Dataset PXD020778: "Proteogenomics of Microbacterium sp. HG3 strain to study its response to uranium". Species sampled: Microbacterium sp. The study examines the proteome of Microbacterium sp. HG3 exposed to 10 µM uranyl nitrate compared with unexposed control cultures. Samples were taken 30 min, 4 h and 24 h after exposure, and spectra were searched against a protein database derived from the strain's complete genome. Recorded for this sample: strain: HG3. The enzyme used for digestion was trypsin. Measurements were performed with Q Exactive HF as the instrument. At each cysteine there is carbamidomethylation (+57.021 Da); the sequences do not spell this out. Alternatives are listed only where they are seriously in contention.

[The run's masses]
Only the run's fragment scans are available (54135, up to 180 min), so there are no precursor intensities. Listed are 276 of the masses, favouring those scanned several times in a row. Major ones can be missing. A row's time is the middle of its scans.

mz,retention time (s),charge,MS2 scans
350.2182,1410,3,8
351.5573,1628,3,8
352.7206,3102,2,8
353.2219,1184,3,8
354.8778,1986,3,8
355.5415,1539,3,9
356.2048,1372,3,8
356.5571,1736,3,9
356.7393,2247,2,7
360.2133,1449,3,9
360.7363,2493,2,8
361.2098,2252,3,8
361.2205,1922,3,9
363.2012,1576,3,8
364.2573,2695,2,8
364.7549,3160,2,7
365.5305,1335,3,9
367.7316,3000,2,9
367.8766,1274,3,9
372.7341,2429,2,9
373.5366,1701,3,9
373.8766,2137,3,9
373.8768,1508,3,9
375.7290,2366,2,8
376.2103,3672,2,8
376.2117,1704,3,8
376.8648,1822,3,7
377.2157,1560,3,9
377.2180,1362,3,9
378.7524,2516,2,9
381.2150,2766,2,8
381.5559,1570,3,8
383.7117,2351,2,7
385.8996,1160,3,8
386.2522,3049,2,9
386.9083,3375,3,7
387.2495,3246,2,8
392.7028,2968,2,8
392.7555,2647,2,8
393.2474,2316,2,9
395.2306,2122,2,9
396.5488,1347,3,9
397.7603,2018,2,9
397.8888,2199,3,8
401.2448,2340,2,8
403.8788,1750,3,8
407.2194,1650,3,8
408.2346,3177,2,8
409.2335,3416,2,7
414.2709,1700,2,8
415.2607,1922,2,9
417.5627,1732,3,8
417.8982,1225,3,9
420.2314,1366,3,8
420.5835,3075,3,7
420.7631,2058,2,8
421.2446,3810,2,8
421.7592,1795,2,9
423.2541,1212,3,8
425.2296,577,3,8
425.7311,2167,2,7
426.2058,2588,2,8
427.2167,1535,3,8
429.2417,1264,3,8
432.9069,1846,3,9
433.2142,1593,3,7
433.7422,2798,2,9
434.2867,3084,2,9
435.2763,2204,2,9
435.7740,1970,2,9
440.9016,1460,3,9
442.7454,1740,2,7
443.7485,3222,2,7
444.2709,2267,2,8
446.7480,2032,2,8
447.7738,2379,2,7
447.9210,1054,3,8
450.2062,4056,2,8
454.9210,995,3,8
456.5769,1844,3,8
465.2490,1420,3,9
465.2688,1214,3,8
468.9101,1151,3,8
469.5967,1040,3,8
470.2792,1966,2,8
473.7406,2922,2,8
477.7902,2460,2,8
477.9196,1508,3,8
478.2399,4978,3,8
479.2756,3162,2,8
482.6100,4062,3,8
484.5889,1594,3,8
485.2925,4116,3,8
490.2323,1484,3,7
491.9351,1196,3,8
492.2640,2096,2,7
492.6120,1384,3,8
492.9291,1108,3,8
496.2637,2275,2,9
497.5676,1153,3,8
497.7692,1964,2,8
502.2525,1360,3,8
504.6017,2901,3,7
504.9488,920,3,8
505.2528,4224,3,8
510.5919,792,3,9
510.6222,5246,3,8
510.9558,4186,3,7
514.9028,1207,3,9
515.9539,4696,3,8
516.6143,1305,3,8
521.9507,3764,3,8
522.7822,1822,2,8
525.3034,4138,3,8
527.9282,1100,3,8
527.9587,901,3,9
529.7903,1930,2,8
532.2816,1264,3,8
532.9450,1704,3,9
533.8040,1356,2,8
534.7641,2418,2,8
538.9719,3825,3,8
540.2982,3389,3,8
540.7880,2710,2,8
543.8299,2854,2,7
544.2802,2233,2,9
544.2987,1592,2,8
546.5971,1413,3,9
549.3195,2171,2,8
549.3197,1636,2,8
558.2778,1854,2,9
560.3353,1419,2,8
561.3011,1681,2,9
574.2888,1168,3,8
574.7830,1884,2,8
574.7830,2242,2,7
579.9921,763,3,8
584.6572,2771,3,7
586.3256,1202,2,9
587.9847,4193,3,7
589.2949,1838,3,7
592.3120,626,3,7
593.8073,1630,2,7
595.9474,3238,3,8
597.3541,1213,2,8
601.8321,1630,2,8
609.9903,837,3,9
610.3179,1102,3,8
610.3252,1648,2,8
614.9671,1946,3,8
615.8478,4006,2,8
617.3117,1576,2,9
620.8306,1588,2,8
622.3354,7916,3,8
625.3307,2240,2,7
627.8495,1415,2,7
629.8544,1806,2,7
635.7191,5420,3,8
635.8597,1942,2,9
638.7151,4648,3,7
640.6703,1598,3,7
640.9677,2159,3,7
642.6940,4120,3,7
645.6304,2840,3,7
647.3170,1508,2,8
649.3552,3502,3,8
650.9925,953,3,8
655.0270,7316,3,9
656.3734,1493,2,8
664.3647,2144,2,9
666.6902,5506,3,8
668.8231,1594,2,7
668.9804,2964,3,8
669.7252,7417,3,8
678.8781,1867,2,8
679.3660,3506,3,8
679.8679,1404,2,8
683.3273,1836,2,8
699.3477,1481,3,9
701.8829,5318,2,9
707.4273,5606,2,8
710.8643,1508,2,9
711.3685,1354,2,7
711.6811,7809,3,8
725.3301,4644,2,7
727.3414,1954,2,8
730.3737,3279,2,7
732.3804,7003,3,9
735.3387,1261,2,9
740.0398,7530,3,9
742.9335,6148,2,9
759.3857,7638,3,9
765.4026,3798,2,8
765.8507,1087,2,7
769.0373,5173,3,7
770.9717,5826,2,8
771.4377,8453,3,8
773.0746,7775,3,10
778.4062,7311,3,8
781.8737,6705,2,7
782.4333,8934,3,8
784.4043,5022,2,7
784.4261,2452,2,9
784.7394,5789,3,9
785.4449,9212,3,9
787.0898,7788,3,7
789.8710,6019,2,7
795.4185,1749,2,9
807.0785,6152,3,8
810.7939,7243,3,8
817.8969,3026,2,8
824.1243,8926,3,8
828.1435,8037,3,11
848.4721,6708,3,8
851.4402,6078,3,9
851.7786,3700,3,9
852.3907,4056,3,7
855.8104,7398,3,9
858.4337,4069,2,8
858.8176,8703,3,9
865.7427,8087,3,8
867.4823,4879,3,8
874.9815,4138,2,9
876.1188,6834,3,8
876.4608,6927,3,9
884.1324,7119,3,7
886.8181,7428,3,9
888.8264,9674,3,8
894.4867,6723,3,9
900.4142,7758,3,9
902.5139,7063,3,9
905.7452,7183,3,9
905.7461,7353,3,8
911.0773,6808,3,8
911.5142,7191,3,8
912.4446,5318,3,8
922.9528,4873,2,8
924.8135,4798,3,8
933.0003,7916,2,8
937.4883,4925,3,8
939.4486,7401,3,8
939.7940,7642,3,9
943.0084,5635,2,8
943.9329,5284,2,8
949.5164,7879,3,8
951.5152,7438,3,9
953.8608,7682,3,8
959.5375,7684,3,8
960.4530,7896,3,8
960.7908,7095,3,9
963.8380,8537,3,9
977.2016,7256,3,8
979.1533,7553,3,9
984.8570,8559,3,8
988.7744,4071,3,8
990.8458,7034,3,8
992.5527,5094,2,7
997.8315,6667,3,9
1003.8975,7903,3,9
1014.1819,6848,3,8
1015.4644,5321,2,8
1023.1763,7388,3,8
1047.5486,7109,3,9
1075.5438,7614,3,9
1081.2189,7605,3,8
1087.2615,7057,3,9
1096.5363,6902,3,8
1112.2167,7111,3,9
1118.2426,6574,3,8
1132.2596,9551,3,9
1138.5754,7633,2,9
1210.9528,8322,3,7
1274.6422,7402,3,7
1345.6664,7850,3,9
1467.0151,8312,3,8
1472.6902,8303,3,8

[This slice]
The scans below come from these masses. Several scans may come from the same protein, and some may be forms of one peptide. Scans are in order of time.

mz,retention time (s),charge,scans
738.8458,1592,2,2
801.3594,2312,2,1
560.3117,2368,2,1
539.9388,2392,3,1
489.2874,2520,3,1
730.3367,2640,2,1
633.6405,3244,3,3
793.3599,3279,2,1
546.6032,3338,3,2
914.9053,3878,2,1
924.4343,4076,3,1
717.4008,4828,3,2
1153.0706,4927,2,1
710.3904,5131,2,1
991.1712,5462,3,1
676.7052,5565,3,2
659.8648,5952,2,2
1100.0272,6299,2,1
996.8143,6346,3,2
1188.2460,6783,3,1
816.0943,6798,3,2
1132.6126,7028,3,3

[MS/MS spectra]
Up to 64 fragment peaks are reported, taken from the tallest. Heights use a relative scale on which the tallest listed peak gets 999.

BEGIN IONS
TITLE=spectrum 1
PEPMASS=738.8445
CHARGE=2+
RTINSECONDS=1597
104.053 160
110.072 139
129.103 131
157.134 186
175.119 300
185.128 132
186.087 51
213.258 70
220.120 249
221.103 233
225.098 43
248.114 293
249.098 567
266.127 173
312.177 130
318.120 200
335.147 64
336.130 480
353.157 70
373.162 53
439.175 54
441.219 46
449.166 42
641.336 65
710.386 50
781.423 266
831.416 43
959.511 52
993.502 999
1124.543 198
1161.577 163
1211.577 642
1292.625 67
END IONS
Proposed peptide: QHSMPDASTIYAR
Confidence: high
From: a variant or close relative of HtaA domain-containing protein (PWF71_02330, A0AAJ5VC56, Microbacterium maritypicum)
Matched peaks: 104.053 = Imm-M; 110.072 = Imm-H; 175.119 = y1+; 225.098 = int(HS); 248.114 = b2-H2O+; 249.098 = b2-NH3+; 266.127 = b2+; 335.147 = b3-H2O+; 336.130 = b3-NH3+; 353.157 = b3+; 710.386 = y6+; 781.423 = y7+; 993.502 = y9+; 1124.543 = y10+; 1211.577 = y11+

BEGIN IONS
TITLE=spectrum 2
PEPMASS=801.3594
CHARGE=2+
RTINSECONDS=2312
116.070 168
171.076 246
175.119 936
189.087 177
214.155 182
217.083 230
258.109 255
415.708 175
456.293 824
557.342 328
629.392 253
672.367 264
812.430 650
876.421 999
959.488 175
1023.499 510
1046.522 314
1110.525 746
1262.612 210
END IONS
Proposed peptide: TSSSESFGM[+15.9949]DTPLAR
Confidence: very high
Matched peaks: 171.076 = b2-H2O+; 175.119 = y1+; 189.087 = b2+; 217.083 = int(SE); 258.109 = b3-H2O+; 456.293 = y4+; 557.342 = y5+; 672.367 = y6+; 812.430 = y8-CH4SO+; 876.421 = y8+; 959.488 = y9-CH4SO+; 1023.499 = y9+; 1046.522 = y10-CH4SO+; 1110.525 = y10+

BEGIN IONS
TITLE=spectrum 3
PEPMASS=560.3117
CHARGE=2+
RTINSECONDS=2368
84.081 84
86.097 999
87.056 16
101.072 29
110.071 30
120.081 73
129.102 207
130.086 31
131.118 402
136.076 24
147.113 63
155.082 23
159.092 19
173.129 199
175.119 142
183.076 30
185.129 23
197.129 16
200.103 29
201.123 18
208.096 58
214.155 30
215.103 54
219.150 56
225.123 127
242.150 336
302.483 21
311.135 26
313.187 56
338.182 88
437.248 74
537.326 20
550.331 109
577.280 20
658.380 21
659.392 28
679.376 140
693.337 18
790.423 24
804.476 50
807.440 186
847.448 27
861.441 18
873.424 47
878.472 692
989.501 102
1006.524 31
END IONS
Proposed peptide: LQAQELVYR
Confidence: very high
From: Flagellin (NMQ05_05165, A0ACD4B9D5, Microbacterium maritypicum)
Matched peaks: 86.097 = Imm-L/I; 101.072 = Imm-Q; 136.076 = Imm-Y; 175.119 = y1+; 200.103 = int(QA); 214.155 = a2+; 225.123 = b2-NH3+; 242.150 = b2+; 313.187 = b3+; 338.182 = y2+; 437.248 = y3+; 550.331 = y4+; 679.376 = y5+; 807.440 = y6+; 861.441 = y7-NH3+; 878.472 = y7+; 989.501 = y8-NH3+; 1006.524 = y8+

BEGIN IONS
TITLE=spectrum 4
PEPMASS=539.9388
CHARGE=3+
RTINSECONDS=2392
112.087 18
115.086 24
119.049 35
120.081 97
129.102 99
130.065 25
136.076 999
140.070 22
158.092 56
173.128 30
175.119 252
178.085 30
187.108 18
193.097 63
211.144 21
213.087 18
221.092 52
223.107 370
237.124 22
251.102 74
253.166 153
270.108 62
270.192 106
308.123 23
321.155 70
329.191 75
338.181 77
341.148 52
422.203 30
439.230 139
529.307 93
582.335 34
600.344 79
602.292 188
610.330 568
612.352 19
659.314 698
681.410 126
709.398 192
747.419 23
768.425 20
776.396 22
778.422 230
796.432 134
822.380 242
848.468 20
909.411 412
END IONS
Proposed peptide: LRPGDAVSYGYTYR
Confidence: very high
From: Alanine racemase C-terminal domain-containing protein (MLI01_19750, A0A4Y4B9J8, Microbacterium maritypicum)
Matched peaks: 112.087 = Imm-R-NH3; 136.076 = Imm-Y; 158.092 = y1-NH3+; 175.119 = y1+; 187.108 = int(VS); 193.097 = int(YG-CO); 221.092 = int(YG); 223.107 = int(SY-CO); 251.102 = int(SY); 253.166 = b2-NH3+; 270.108 = int(PGD); 270.192 = b2+; 308.123 = int(SYG); 321.155 = y2-NH3+; 338.181 = y2+; 422.203 = y3-NH3+; 439.230 = y3+; 582.335 = a6+; 602.292 = y4+; 610.330 = b6+; 659.314 = y5+; 709.398 = b7+; 778.422 = b8-H2O+; 796.432 = b8+; 822.380 = y6+; 909.411 = y7+

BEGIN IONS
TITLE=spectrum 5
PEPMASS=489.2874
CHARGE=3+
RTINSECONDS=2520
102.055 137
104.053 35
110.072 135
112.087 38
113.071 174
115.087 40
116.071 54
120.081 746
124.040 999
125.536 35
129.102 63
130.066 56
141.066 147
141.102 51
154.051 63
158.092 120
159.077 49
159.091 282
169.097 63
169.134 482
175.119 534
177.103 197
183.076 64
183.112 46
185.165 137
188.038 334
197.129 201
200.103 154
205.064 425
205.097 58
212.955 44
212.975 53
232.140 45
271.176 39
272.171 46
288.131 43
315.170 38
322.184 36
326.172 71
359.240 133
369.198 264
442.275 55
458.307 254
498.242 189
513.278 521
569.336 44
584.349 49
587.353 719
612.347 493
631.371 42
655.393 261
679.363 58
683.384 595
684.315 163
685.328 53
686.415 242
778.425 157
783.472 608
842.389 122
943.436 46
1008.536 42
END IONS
Proposed peptide: RQVEVAPVEVALR
Confidence: very high
Matched peaks: 102.055 = Imm-E; 112.087 = Imm-R-NH3; 158.092 = y1-NH3+; 175.119 = y1+; 271.176 = y2-NH3+; 326.172 = int(PVE); 359.240 = y3+; 458.307 = y4+; 513.278 = b4+; 569.336 = y5-H2O+; 584.349 = a5+; 587.353 = y5+; 612.347 = b5+; 655.393 = a6+; 683.384 = b6+; 686.415 = y6+; 783.472 = y7+
Another precursor seems to contribute: GM[+15.9949]LGFTGTWEGHR/3 at m/z 488.89, with 205.064 = b2+; 369.198 = y3+; 498.242 = y4+; 842.389 = y7+; 943.436 = y8+

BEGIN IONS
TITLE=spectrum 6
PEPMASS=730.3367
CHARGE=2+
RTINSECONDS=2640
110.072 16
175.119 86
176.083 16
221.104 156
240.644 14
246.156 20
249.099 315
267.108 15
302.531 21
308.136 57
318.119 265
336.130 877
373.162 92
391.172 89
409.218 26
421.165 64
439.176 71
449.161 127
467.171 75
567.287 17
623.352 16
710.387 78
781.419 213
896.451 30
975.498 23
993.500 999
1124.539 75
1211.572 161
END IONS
Compared with scan 1, this peptide measures about 17.02 Da lighter. Shared peaks include scan 1's y1+, y6+, y7+, y9+, y10+ and y11+.
Proposed peptide: [-17.0265]-QHSMPDASTIYAR
Confidence: very high
From: a variant or close relative of HtaA domain-containing protein (PWF71_02330, A0AAJ5VC56, Microbacterium maritypicum)
Matched peaks: 110.072 = Imm-H; 175.119 = y1+; 221.104 = a2+; 246.156 = y2+; 249.099 = b2+; 308.136 = a3+; 318.119 = b3-H2O+; 336.130 = b3+; 409.218 = y3+; 439.176 = a4+; 449.161 = b4-H2O+; 467.171 = b4+; 623.352 = y5+; 710.387 = y6+; 781.419 = y7+; 896.451 = y8+; 975.498 = y9-H2O+; 993.500 = y9+; 1124.539 = y10+; 1211.572 = y11+

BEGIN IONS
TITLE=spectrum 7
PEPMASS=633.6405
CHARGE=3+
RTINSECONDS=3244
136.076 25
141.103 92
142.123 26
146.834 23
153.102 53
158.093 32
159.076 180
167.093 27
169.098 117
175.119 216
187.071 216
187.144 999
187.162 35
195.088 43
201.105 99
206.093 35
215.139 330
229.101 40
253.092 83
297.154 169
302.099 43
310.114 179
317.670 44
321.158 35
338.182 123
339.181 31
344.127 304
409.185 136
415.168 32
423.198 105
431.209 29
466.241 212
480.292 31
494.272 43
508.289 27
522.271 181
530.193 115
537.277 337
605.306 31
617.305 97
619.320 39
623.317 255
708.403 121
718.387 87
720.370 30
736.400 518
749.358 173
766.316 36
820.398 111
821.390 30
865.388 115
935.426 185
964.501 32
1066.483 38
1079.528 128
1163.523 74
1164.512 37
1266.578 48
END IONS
Proposed peptide: TLVGHDLPMDADPAQYR
Confidence: very high
Matched peaks: 136.076 = Imm-Y; 141.103 = int(PA-CO); 158.093 = y1-NH3+; 159.076 = int(DA-CO); 167.093 = int(GH-CO); 169.098 = int(PA); 175.119 = y1+; 187.071 = int(DA); 187.144 = a2+; 195.088 = int(GH); 201.105 = int(PM-CO); 215.139 = b2+; 229.101 = int(PM); 253.092 = int(HD); 297.154 = int(PAQ); 302.099 = int(DAD); 310.114 = int(GHD); 317.670 = y5++; 321.158 = y2-NH3+; 338.182 = y2+; 344.127 = int(PMD); 409.185 = int(VGHD); 415.168 = int(PMDA); 423.198 = int(GHDL); 466.241 = y3+; 480.292 = a5+; 508.289 = b5+; 530.193 = int(PMDAD); 537.277 = y4+; 605.306 = b6-H2O+; 617.305 = y5-NH3+; 623.317 = b6+; 708.403 = a7+; 718.387 = b7-H2O+; 736.400 = b7+; 749.358 = y6+; 820.398 = y7+; 935.426 = y8+; 964.501 = b9+; 1079.528 = b10+; 1163.523 = y10+

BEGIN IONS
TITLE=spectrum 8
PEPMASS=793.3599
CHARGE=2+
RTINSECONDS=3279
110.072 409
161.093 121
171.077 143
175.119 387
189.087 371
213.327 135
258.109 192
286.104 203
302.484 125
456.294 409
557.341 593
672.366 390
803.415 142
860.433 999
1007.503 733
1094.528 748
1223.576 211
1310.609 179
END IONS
Relative to scan 2, this peptide measures about 16.00 Da lighter. The peaks in common include scan 2's b2+, y1+, y4+, y5+ and y6+. Shifted by that mass: that scan's y8+ to 860.433, y9+ to 1007.503, y10+ to 1094.528.
Proposed peptide: TSSSESFGMDTPLAR
Confidence: very high
Matched peaks: 161.093 = a2+; 171.077 = b2-H2O+; 175.119 = y1+; 189.087 = b2+; 258.109 = b3-H2O+; 456.294 = y4+; 557.341 = y5+; 672.366 = y6+; 803.415 = y7+; 860.433 = y8+; 1007.503 = y9+; 1094.528 = y10+; 1223.576 = y11+; 1310.609 = y12+

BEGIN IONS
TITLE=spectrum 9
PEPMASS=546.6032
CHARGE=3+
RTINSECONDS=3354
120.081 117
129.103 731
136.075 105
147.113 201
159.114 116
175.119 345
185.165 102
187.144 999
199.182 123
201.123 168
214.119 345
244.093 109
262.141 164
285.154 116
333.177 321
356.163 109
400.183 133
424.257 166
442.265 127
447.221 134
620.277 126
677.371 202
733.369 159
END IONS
Proposed peptide: no confident match

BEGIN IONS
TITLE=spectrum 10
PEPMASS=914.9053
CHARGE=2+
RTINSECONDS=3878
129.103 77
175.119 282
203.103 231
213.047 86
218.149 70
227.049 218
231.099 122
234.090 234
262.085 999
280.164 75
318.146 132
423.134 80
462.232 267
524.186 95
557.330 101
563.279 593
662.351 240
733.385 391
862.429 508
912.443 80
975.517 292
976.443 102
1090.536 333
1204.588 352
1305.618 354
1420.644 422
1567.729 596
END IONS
Proposed peptide: TCFDTNDLEAVTGTER
Confidence: very high
Matched peaks: 175.119 = y1+; 203.103 = int(TE-CO); 231.099 = int(TE); 234.090 = a2+; 262.085 = b2+; 423.134 = int(CFD); 462.232 = y4+; 524.186 = b4+; 563.279 = y5+; 662.351 = y6+; 733.385 = y7+; 862.429 = y8+; 975.517 = y9+; 1090.536 = y10+; 1204.588 = y11+; 1305.618 = y12+; 1420.644 = y13+; 1567.729 = y14+

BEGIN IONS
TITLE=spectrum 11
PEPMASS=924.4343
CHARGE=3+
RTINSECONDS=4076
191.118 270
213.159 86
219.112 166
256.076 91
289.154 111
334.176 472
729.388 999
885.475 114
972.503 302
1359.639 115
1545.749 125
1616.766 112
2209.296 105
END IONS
Proposed peptide: SVFAGTSDTAAFAADYSHSGVPGAEVTR
Confidence: high
From: Flagellin (NMQ05_05165, A0ACD4B9D5, Microbacterium maritypicum)
Matched peaks: 191.118 = int(FA-CO); 219.112 = int(FA); 334.176 = b3+; 729.388 = y7+; 885.475 = y9+; 972.503 = y10+; 1545.749 = y15+; 1616.766 = y16+

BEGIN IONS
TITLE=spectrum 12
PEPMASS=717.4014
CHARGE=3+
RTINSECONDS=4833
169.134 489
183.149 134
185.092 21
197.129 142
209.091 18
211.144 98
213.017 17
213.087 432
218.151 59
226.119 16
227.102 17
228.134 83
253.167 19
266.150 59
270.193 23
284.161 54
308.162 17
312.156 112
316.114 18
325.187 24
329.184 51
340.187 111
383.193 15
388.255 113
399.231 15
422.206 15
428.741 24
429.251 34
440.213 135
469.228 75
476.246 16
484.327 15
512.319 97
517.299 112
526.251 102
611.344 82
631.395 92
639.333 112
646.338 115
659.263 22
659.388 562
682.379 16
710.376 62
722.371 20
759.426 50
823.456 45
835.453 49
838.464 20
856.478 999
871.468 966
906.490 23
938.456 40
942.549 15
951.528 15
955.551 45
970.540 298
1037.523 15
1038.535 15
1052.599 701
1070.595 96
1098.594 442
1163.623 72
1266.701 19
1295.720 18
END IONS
Proposed peptide: LRELFPDVQPVPLEEGIAK
Confidence: very high
Matched peaks: 169.134 = int(PV-CO); 183.149 = int(PL-CO); 185.092 = int(PD-CO); 197.129 = int(PV); 211.144 = int(PL); 213.087 = int(PD); 218.151 = y2+; 226.119 = int(QP); 228.134 = int(VQ); 253.167 = b2-NH3+; 270.193 = b2+; 312.156 = int(PDV); 316.114 = int(EEG); 325.187 = int(VQP); 340.187 = int(PLE); 388.255 = y4+; 399.231 = b3+; 428.741 = y8++; 440.213 = int(PDVQ); 469.228 = int(PLEE); 484.327 = a4+; 512.319 = b4+; 517.299 = y5+; 526.251 = int(PLEEG); 631.395 = a5+; 639.333 = int(PLEEGI); 646.338 = y6+; 659.388 = b5+; 759.426 = y7+; 838.464 = y8-H2O+; 856.478 = y8+; 871.468 = b7+; 955.551 = y9+; 970.540 = b8+; 1052.599 = y10+; 1070.595 = a9+; 1098.594 = b9+; 1163.623 = y11-NH3+

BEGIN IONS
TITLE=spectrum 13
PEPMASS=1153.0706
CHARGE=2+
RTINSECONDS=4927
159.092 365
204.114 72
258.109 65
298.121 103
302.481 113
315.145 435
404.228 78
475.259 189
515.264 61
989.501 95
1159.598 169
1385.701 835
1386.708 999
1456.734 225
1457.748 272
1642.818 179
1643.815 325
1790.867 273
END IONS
Proposed peptide: no reliable match
Some peaks fit a peptide that may have been co-isolated: VTWQFGEAPEGLSAQVEATGAR/2 at m/z 1152.56, with 404.228 = y4+; 475.259 = y5+; 515.264 = b4+; 989.501 = y10+; 1385.701 = y14+; 1456.734 = y15+

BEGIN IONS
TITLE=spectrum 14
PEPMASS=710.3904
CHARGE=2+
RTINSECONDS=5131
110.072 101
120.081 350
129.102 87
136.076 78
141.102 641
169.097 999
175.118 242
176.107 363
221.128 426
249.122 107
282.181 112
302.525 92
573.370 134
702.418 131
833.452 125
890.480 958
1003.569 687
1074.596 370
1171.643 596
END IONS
Proposed peptide: FTPALGMEVVLSR
Confidence: very high
Matched peaks: 120.081 = Imm-F; 141.102 = int(PA-CO); 169.097 = int(PA); 175.118 = y1+; 221.128 = a2+; 249.122 = b2+; 282.181 = int(PAL); 573.370 = y5+; 702.418 = y6+; 833.452 = y7+; 890.480 = y8+; 1003.569 = y9+; 1074.596 = y10+; 1171.643 = y11+

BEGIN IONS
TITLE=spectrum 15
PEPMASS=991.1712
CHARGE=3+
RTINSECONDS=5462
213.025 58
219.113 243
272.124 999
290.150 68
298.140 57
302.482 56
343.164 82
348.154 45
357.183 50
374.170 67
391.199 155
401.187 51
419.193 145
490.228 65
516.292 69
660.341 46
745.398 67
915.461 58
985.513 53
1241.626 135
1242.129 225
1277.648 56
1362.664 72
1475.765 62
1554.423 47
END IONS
Proposed peptide: AEAFAGLDEVTSIALADRPEGNVEAAAGAR
Confidence: low
Matched peaks: 219.113 = int(AF); 272.124 = b3+; 290.150 = int(AFA); 343.164 = int(NVE); 348.154 = int(EAF); 357.183 = y4-NH3+; 391.199 = a4+; 401.187 = b4-H2O+; 419.193 = b4+; 490.228 = b5+; 516.292 = y6+; 660.341 = b7+; 915.461 = y10+; 1241.626 = y25++; 1242.129 = y25++ iso1

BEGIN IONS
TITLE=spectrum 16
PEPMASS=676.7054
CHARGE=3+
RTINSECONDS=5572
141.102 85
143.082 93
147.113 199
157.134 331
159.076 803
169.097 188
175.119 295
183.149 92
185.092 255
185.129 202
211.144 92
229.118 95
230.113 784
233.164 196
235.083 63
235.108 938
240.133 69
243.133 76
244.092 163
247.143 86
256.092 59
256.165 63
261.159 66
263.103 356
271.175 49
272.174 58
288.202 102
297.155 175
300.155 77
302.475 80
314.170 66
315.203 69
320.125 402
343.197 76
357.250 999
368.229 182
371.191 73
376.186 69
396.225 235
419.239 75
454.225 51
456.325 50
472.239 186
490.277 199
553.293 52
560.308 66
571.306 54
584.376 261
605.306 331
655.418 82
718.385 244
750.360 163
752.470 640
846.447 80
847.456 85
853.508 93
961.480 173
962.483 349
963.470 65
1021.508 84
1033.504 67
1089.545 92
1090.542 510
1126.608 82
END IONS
Proposed peptide: SAAIEVFLADGTTPAAGVPLK
Confidence: very high
From: a variant or close relative of HtaA domain-containing protein (PWF71_02330, A0AAJ5VC56, Microbacterium maritypicum)
Matched peaks: 147.113 = y1+; 159.076 = b2+; 230.113 = b3+; 240.133 = int(PAA); 244.092 = int(ADG); 256.165 = int(AAI); 297.155 = int(PAAG); 300.155 = int(LAD); 314.170 = int(AIE); 315.203 = a4+; 343.197 = b4+; 357.250 = y3+; 371.191 = int(TTPA); 376.186 = int(EVF); 396.225 = int(PAAGV); 454.225 = b5-H2O+; 472.239 = b5+; 553.293 = b6-H2O+; 571.306 = b6+; 584.376 = y6+; 655.418 = y7+; 752.470 = y8+; 853.508 = y9+; 1126.608 = y12+

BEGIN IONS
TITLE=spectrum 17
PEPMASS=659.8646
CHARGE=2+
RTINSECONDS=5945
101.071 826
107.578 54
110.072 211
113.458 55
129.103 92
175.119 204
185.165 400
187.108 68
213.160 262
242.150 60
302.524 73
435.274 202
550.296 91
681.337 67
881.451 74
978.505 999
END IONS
Proposed peptide: VLQPSLMDFLR
Confidence: very high
From: Flagellin (NMQ05_05165, A0ACD4B9D5, Microbacterium maritypicum)
Matched peaks: 101.071 = Imm-Q; 175.119 = y1+; 185.165 = a2+; 213.160 = b2+; 242.150 = int(LQ); 435.274 = y3+; 550.296 = y4+; 681.337 = y5+; 881.451 = y7+; 978.505 = y8+

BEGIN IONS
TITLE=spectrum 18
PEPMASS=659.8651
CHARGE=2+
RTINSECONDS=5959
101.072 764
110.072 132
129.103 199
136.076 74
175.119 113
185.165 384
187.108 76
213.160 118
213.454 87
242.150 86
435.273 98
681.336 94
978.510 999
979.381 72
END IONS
Same precursor as scan 17 and at about the same time. The peaks in common include scan 17's b2+, y1+, y3+, y5+ and y8+.
Proposed peptide: VLQPSLMDFLR
Confidence: very high
From: Flagellin (NMQ05_05165, A0ACD4B9D5, Microbacterium maritypicum)
Matched peaks: 101.072 = Imm-Q; 175.119 = y1+; 185.165 = a2+; 213.160 = b2+; 242.150 = int(LQ); 435.273 = y3+; 681.336 = y5+; 978.510 = y8+

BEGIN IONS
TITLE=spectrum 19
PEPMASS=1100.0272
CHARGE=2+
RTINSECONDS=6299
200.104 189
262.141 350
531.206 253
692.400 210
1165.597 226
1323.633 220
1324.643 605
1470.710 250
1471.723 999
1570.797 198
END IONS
Proposed peptide: VDTDGAAVFGTGDDSVFALVDK
Confidence: low
From: Flagellin (NMQ05_05165, A0ACD4B9D5, Microbacterium maritypicum), if the peptide is right
Matched peaks: 200.104 = int(GAA); 262.141 = y2+; 692.400 = y6+; 1165.597 = y11+; 1323.633 = y13+; 1470.710 = y14+

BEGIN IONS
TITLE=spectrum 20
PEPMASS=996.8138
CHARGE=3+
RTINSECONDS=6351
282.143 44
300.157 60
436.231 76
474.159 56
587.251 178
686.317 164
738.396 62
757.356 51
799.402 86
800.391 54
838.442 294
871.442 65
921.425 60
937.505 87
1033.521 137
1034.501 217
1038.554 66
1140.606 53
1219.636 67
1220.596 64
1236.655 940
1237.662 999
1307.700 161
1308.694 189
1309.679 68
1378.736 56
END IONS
Proposed peptide: IPSCELVAYWGSSCAAPTTVTSTLFNR
Confidence: high
Matched peaks: 282.143 = int(PTT-H2O); 300.157 = int(PTT); 436.231 = y3+; 587.251 = b5+; 686.317 = int(PSCELV); 799.402 = b7+; 838.442 = y7+; 937.505 = y8+; 1038.554 = y9+; 1219.636 = y11-NH3+; 1236.655 = y11+; 1237.662 = y11+ iso1; 1307.700 = y12+; 1308.694 = y12+ iso1; 1378.736 = y13+

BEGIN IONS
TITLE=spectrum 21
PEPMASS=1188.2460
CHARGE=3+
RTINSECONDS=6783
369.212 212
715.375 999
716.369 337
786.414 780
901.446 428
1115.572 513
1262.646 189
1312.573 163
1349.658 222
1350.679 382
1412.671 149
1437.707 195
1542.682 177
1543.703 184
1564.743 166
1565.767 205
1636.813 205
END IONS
Proposed peptide: GTESGLTGGGGYAAFVMPTVAGGASTFTLDAPAGSLDR selected as M+3
Confidence: low
From: HtaA domain-containing protein (PWF71_02330, A0AAJ5VC56, Microbacterium maritypicum), if the peptide is right
Matched peaks: 369.212 = int(PTVA); 715.375 = y7+; 786.414 = y8+; 901.446 = y9+; 1115.572 = y11+; 1262.646 = y12+; 1636.813 = y35++

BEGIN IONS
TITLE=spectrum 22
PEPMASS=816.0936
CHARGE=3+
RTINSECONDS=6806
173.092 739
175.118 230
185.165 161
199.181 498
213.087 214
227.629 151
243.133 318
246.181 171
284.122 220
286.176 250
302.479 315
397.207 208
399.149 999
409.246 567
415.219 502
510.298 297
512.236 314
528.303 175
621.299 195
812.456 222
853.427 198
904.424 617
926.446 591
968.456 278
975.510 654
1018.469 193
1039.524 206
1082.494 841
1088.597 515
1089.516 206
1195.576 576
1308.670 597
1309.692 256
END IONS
Proposed peptide: TAIELPDADLVLLNDDDLTYVK
Confidence: very high
Matched peaks: 173.092 = b2+; 213.087 = int(PD); 243.133 = int(IE); 246.181 = y2+; 284.122 = int(PDA); 286.176 = b3+; 397.207 = b4-H2O+; 399.149 = int(PDAD); 409.246 = y3+; 415.219 = b4+; 510.298 = y4+; 512.236 = int(PDADL); 528.303 = b5+; 853.427 = y7+; 926.446 = b9+; 968.456 = y8+; 1039.524 = b10+; 1082.494 = y9+; 1195.576 = y10+; 1308.670 = y11+
Another precursor seems to contribute: AEIKDALAYLVAVANPADEMSVR/3 at m/z 816.10, with 175.118 = y1+; 621.299 = y5+; 812.456 = b8+; 904.424 = y8+; 975.510 = b9+; 1088.597 = b10+

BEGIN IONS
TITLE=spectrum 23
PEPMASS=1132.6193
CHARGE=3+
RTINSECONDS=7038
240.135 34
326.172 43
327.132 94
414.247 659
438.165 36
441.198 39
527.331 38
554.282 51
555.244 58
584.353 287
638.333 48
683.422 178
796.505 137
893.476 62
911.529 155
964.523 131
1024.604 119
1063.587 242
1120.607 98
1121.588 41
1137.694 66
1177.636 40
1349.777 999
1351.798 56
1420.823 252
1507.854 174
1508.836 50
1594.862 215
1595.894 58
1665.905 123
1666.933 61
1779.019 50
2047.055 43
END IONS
Proposed peptide: TPRPADLAAAVGGPDVEIASSAPDLLDIVGLPAAR
Confidence: high
Matched peaks: 240.135 = int(PAA); 326.172 = int(PDL); 327.132 = int(GGPD); 414.247 = y4+; 441.198 = int(PDVE); 527.331 = y5+; 554.282 = int(PDVEI); 584.353 = y6+; 638.333 = b6+; 683.422 = y7+; 796.505 = y8+; 893.476 = b9+; 911.529 = y9+; 964.523 = b10+; 1024.604 = y10+; 1063.587 = b11+; 1120.607 = b12+; 1137.694 = y11+; 1177.636 = b13+; 1349.777 = y13+; 1420.823 = y14+; 1507.854 = y15+; 1594.862 = y16+; 1665.905 = y17+; 1779.019 = y18+; 2047.055 = b22+

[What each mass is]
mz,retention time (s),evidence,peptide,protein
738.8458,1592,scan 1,QHSMPDASTIYAR,a variant or close relative of HtaA domain-containing protein (A0AAJ5VC56)
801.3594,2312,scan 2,TSSSESFGM[+15.9949]DTPLAR,-
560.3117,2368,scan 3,LQAQELVYR,Flagellin (A0ACD4B9D5)
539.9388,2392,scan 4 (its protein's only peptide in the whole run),LRPGDAVSYGYTYR,Alanine racemase C-terminal domain-containing protein (A0A4Y4B9J8) (rests on one peptide)
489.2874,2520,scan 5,RQVEVAPVEVALR,-
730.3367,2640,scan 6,[-17.0265]-QHSMPDASTIYAR,a variant or close relative of HtaA domain-containing protein (A0AAJ5VC56)
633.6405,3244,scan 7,TLVGHDLPMDADPAQYR,-
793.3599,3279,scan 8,TSSSESFGMDTPLAR,-
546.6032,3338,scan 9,not assigned,-
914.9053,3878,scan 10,TCFDTNDLEAVTGTER,-
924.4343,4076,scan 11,SVFAGTSDTAAFAADYSHSGVPGAEVTR,Flagellin (A0ACD4B9D5)
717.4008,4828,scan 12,LRELFPDVQPVPLEEGIAK,-
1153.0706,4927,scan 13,not assigned,-
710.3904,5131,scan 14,FTPALGMEVVLSR,-
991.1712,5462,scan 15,AEAFAGLDEVTSIALADRPEGNVEAAAGAR (uncertain),-
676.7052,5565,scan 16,SAAIEVFLADGTTPAAGVPLK,a variant or close relative of HtaA domain-containing protein (A0AAJ5VC56)
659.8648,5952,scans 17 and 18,VLQPSLMDFLR,Flagellin (A0ACD4B9D5)
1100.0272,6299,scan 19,VDTDGAAVFGTGDDSVFALVDK (uncertain),"Flagellin (A0ACD4B9D5), if the peptide is right"
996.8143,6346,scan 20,IPSCELVAYWGSSCAAPTTVTSTLFNR,-
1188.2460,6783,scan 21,GTESGLTGGGGYAAFVMPTVAGGASTFTLDAPAGSLDR selected as M+3 (uncertain),"HtaA domain-containing protein (A0AAJ5VC56), if the peptide is right"
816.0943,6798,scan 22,TAIELPDADLVLLNDDDLTYVK,-
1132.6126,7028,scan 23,TPRPADLAAAVGGPDVEIASSAPDLLDIVGLPAAR,-

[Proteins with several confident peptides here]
- Scans 1, 6 and 16: 2 peptides of HtaA domain-containing protein (PWF71_02330, A0AAJ5VC56, Microbacterium maritypicum) or of its close relatives. Scan 21 may belong here too.
- Scans 3, 11, 17 and 18: 3 peptides of Flagellin (NMQ05_05165, A0ACD4B9D5, Microbacterium maritypicum). These scans cover residues 136-163, 266-274 and 283-293 of its 293 residues. Scan 19 may belong here too.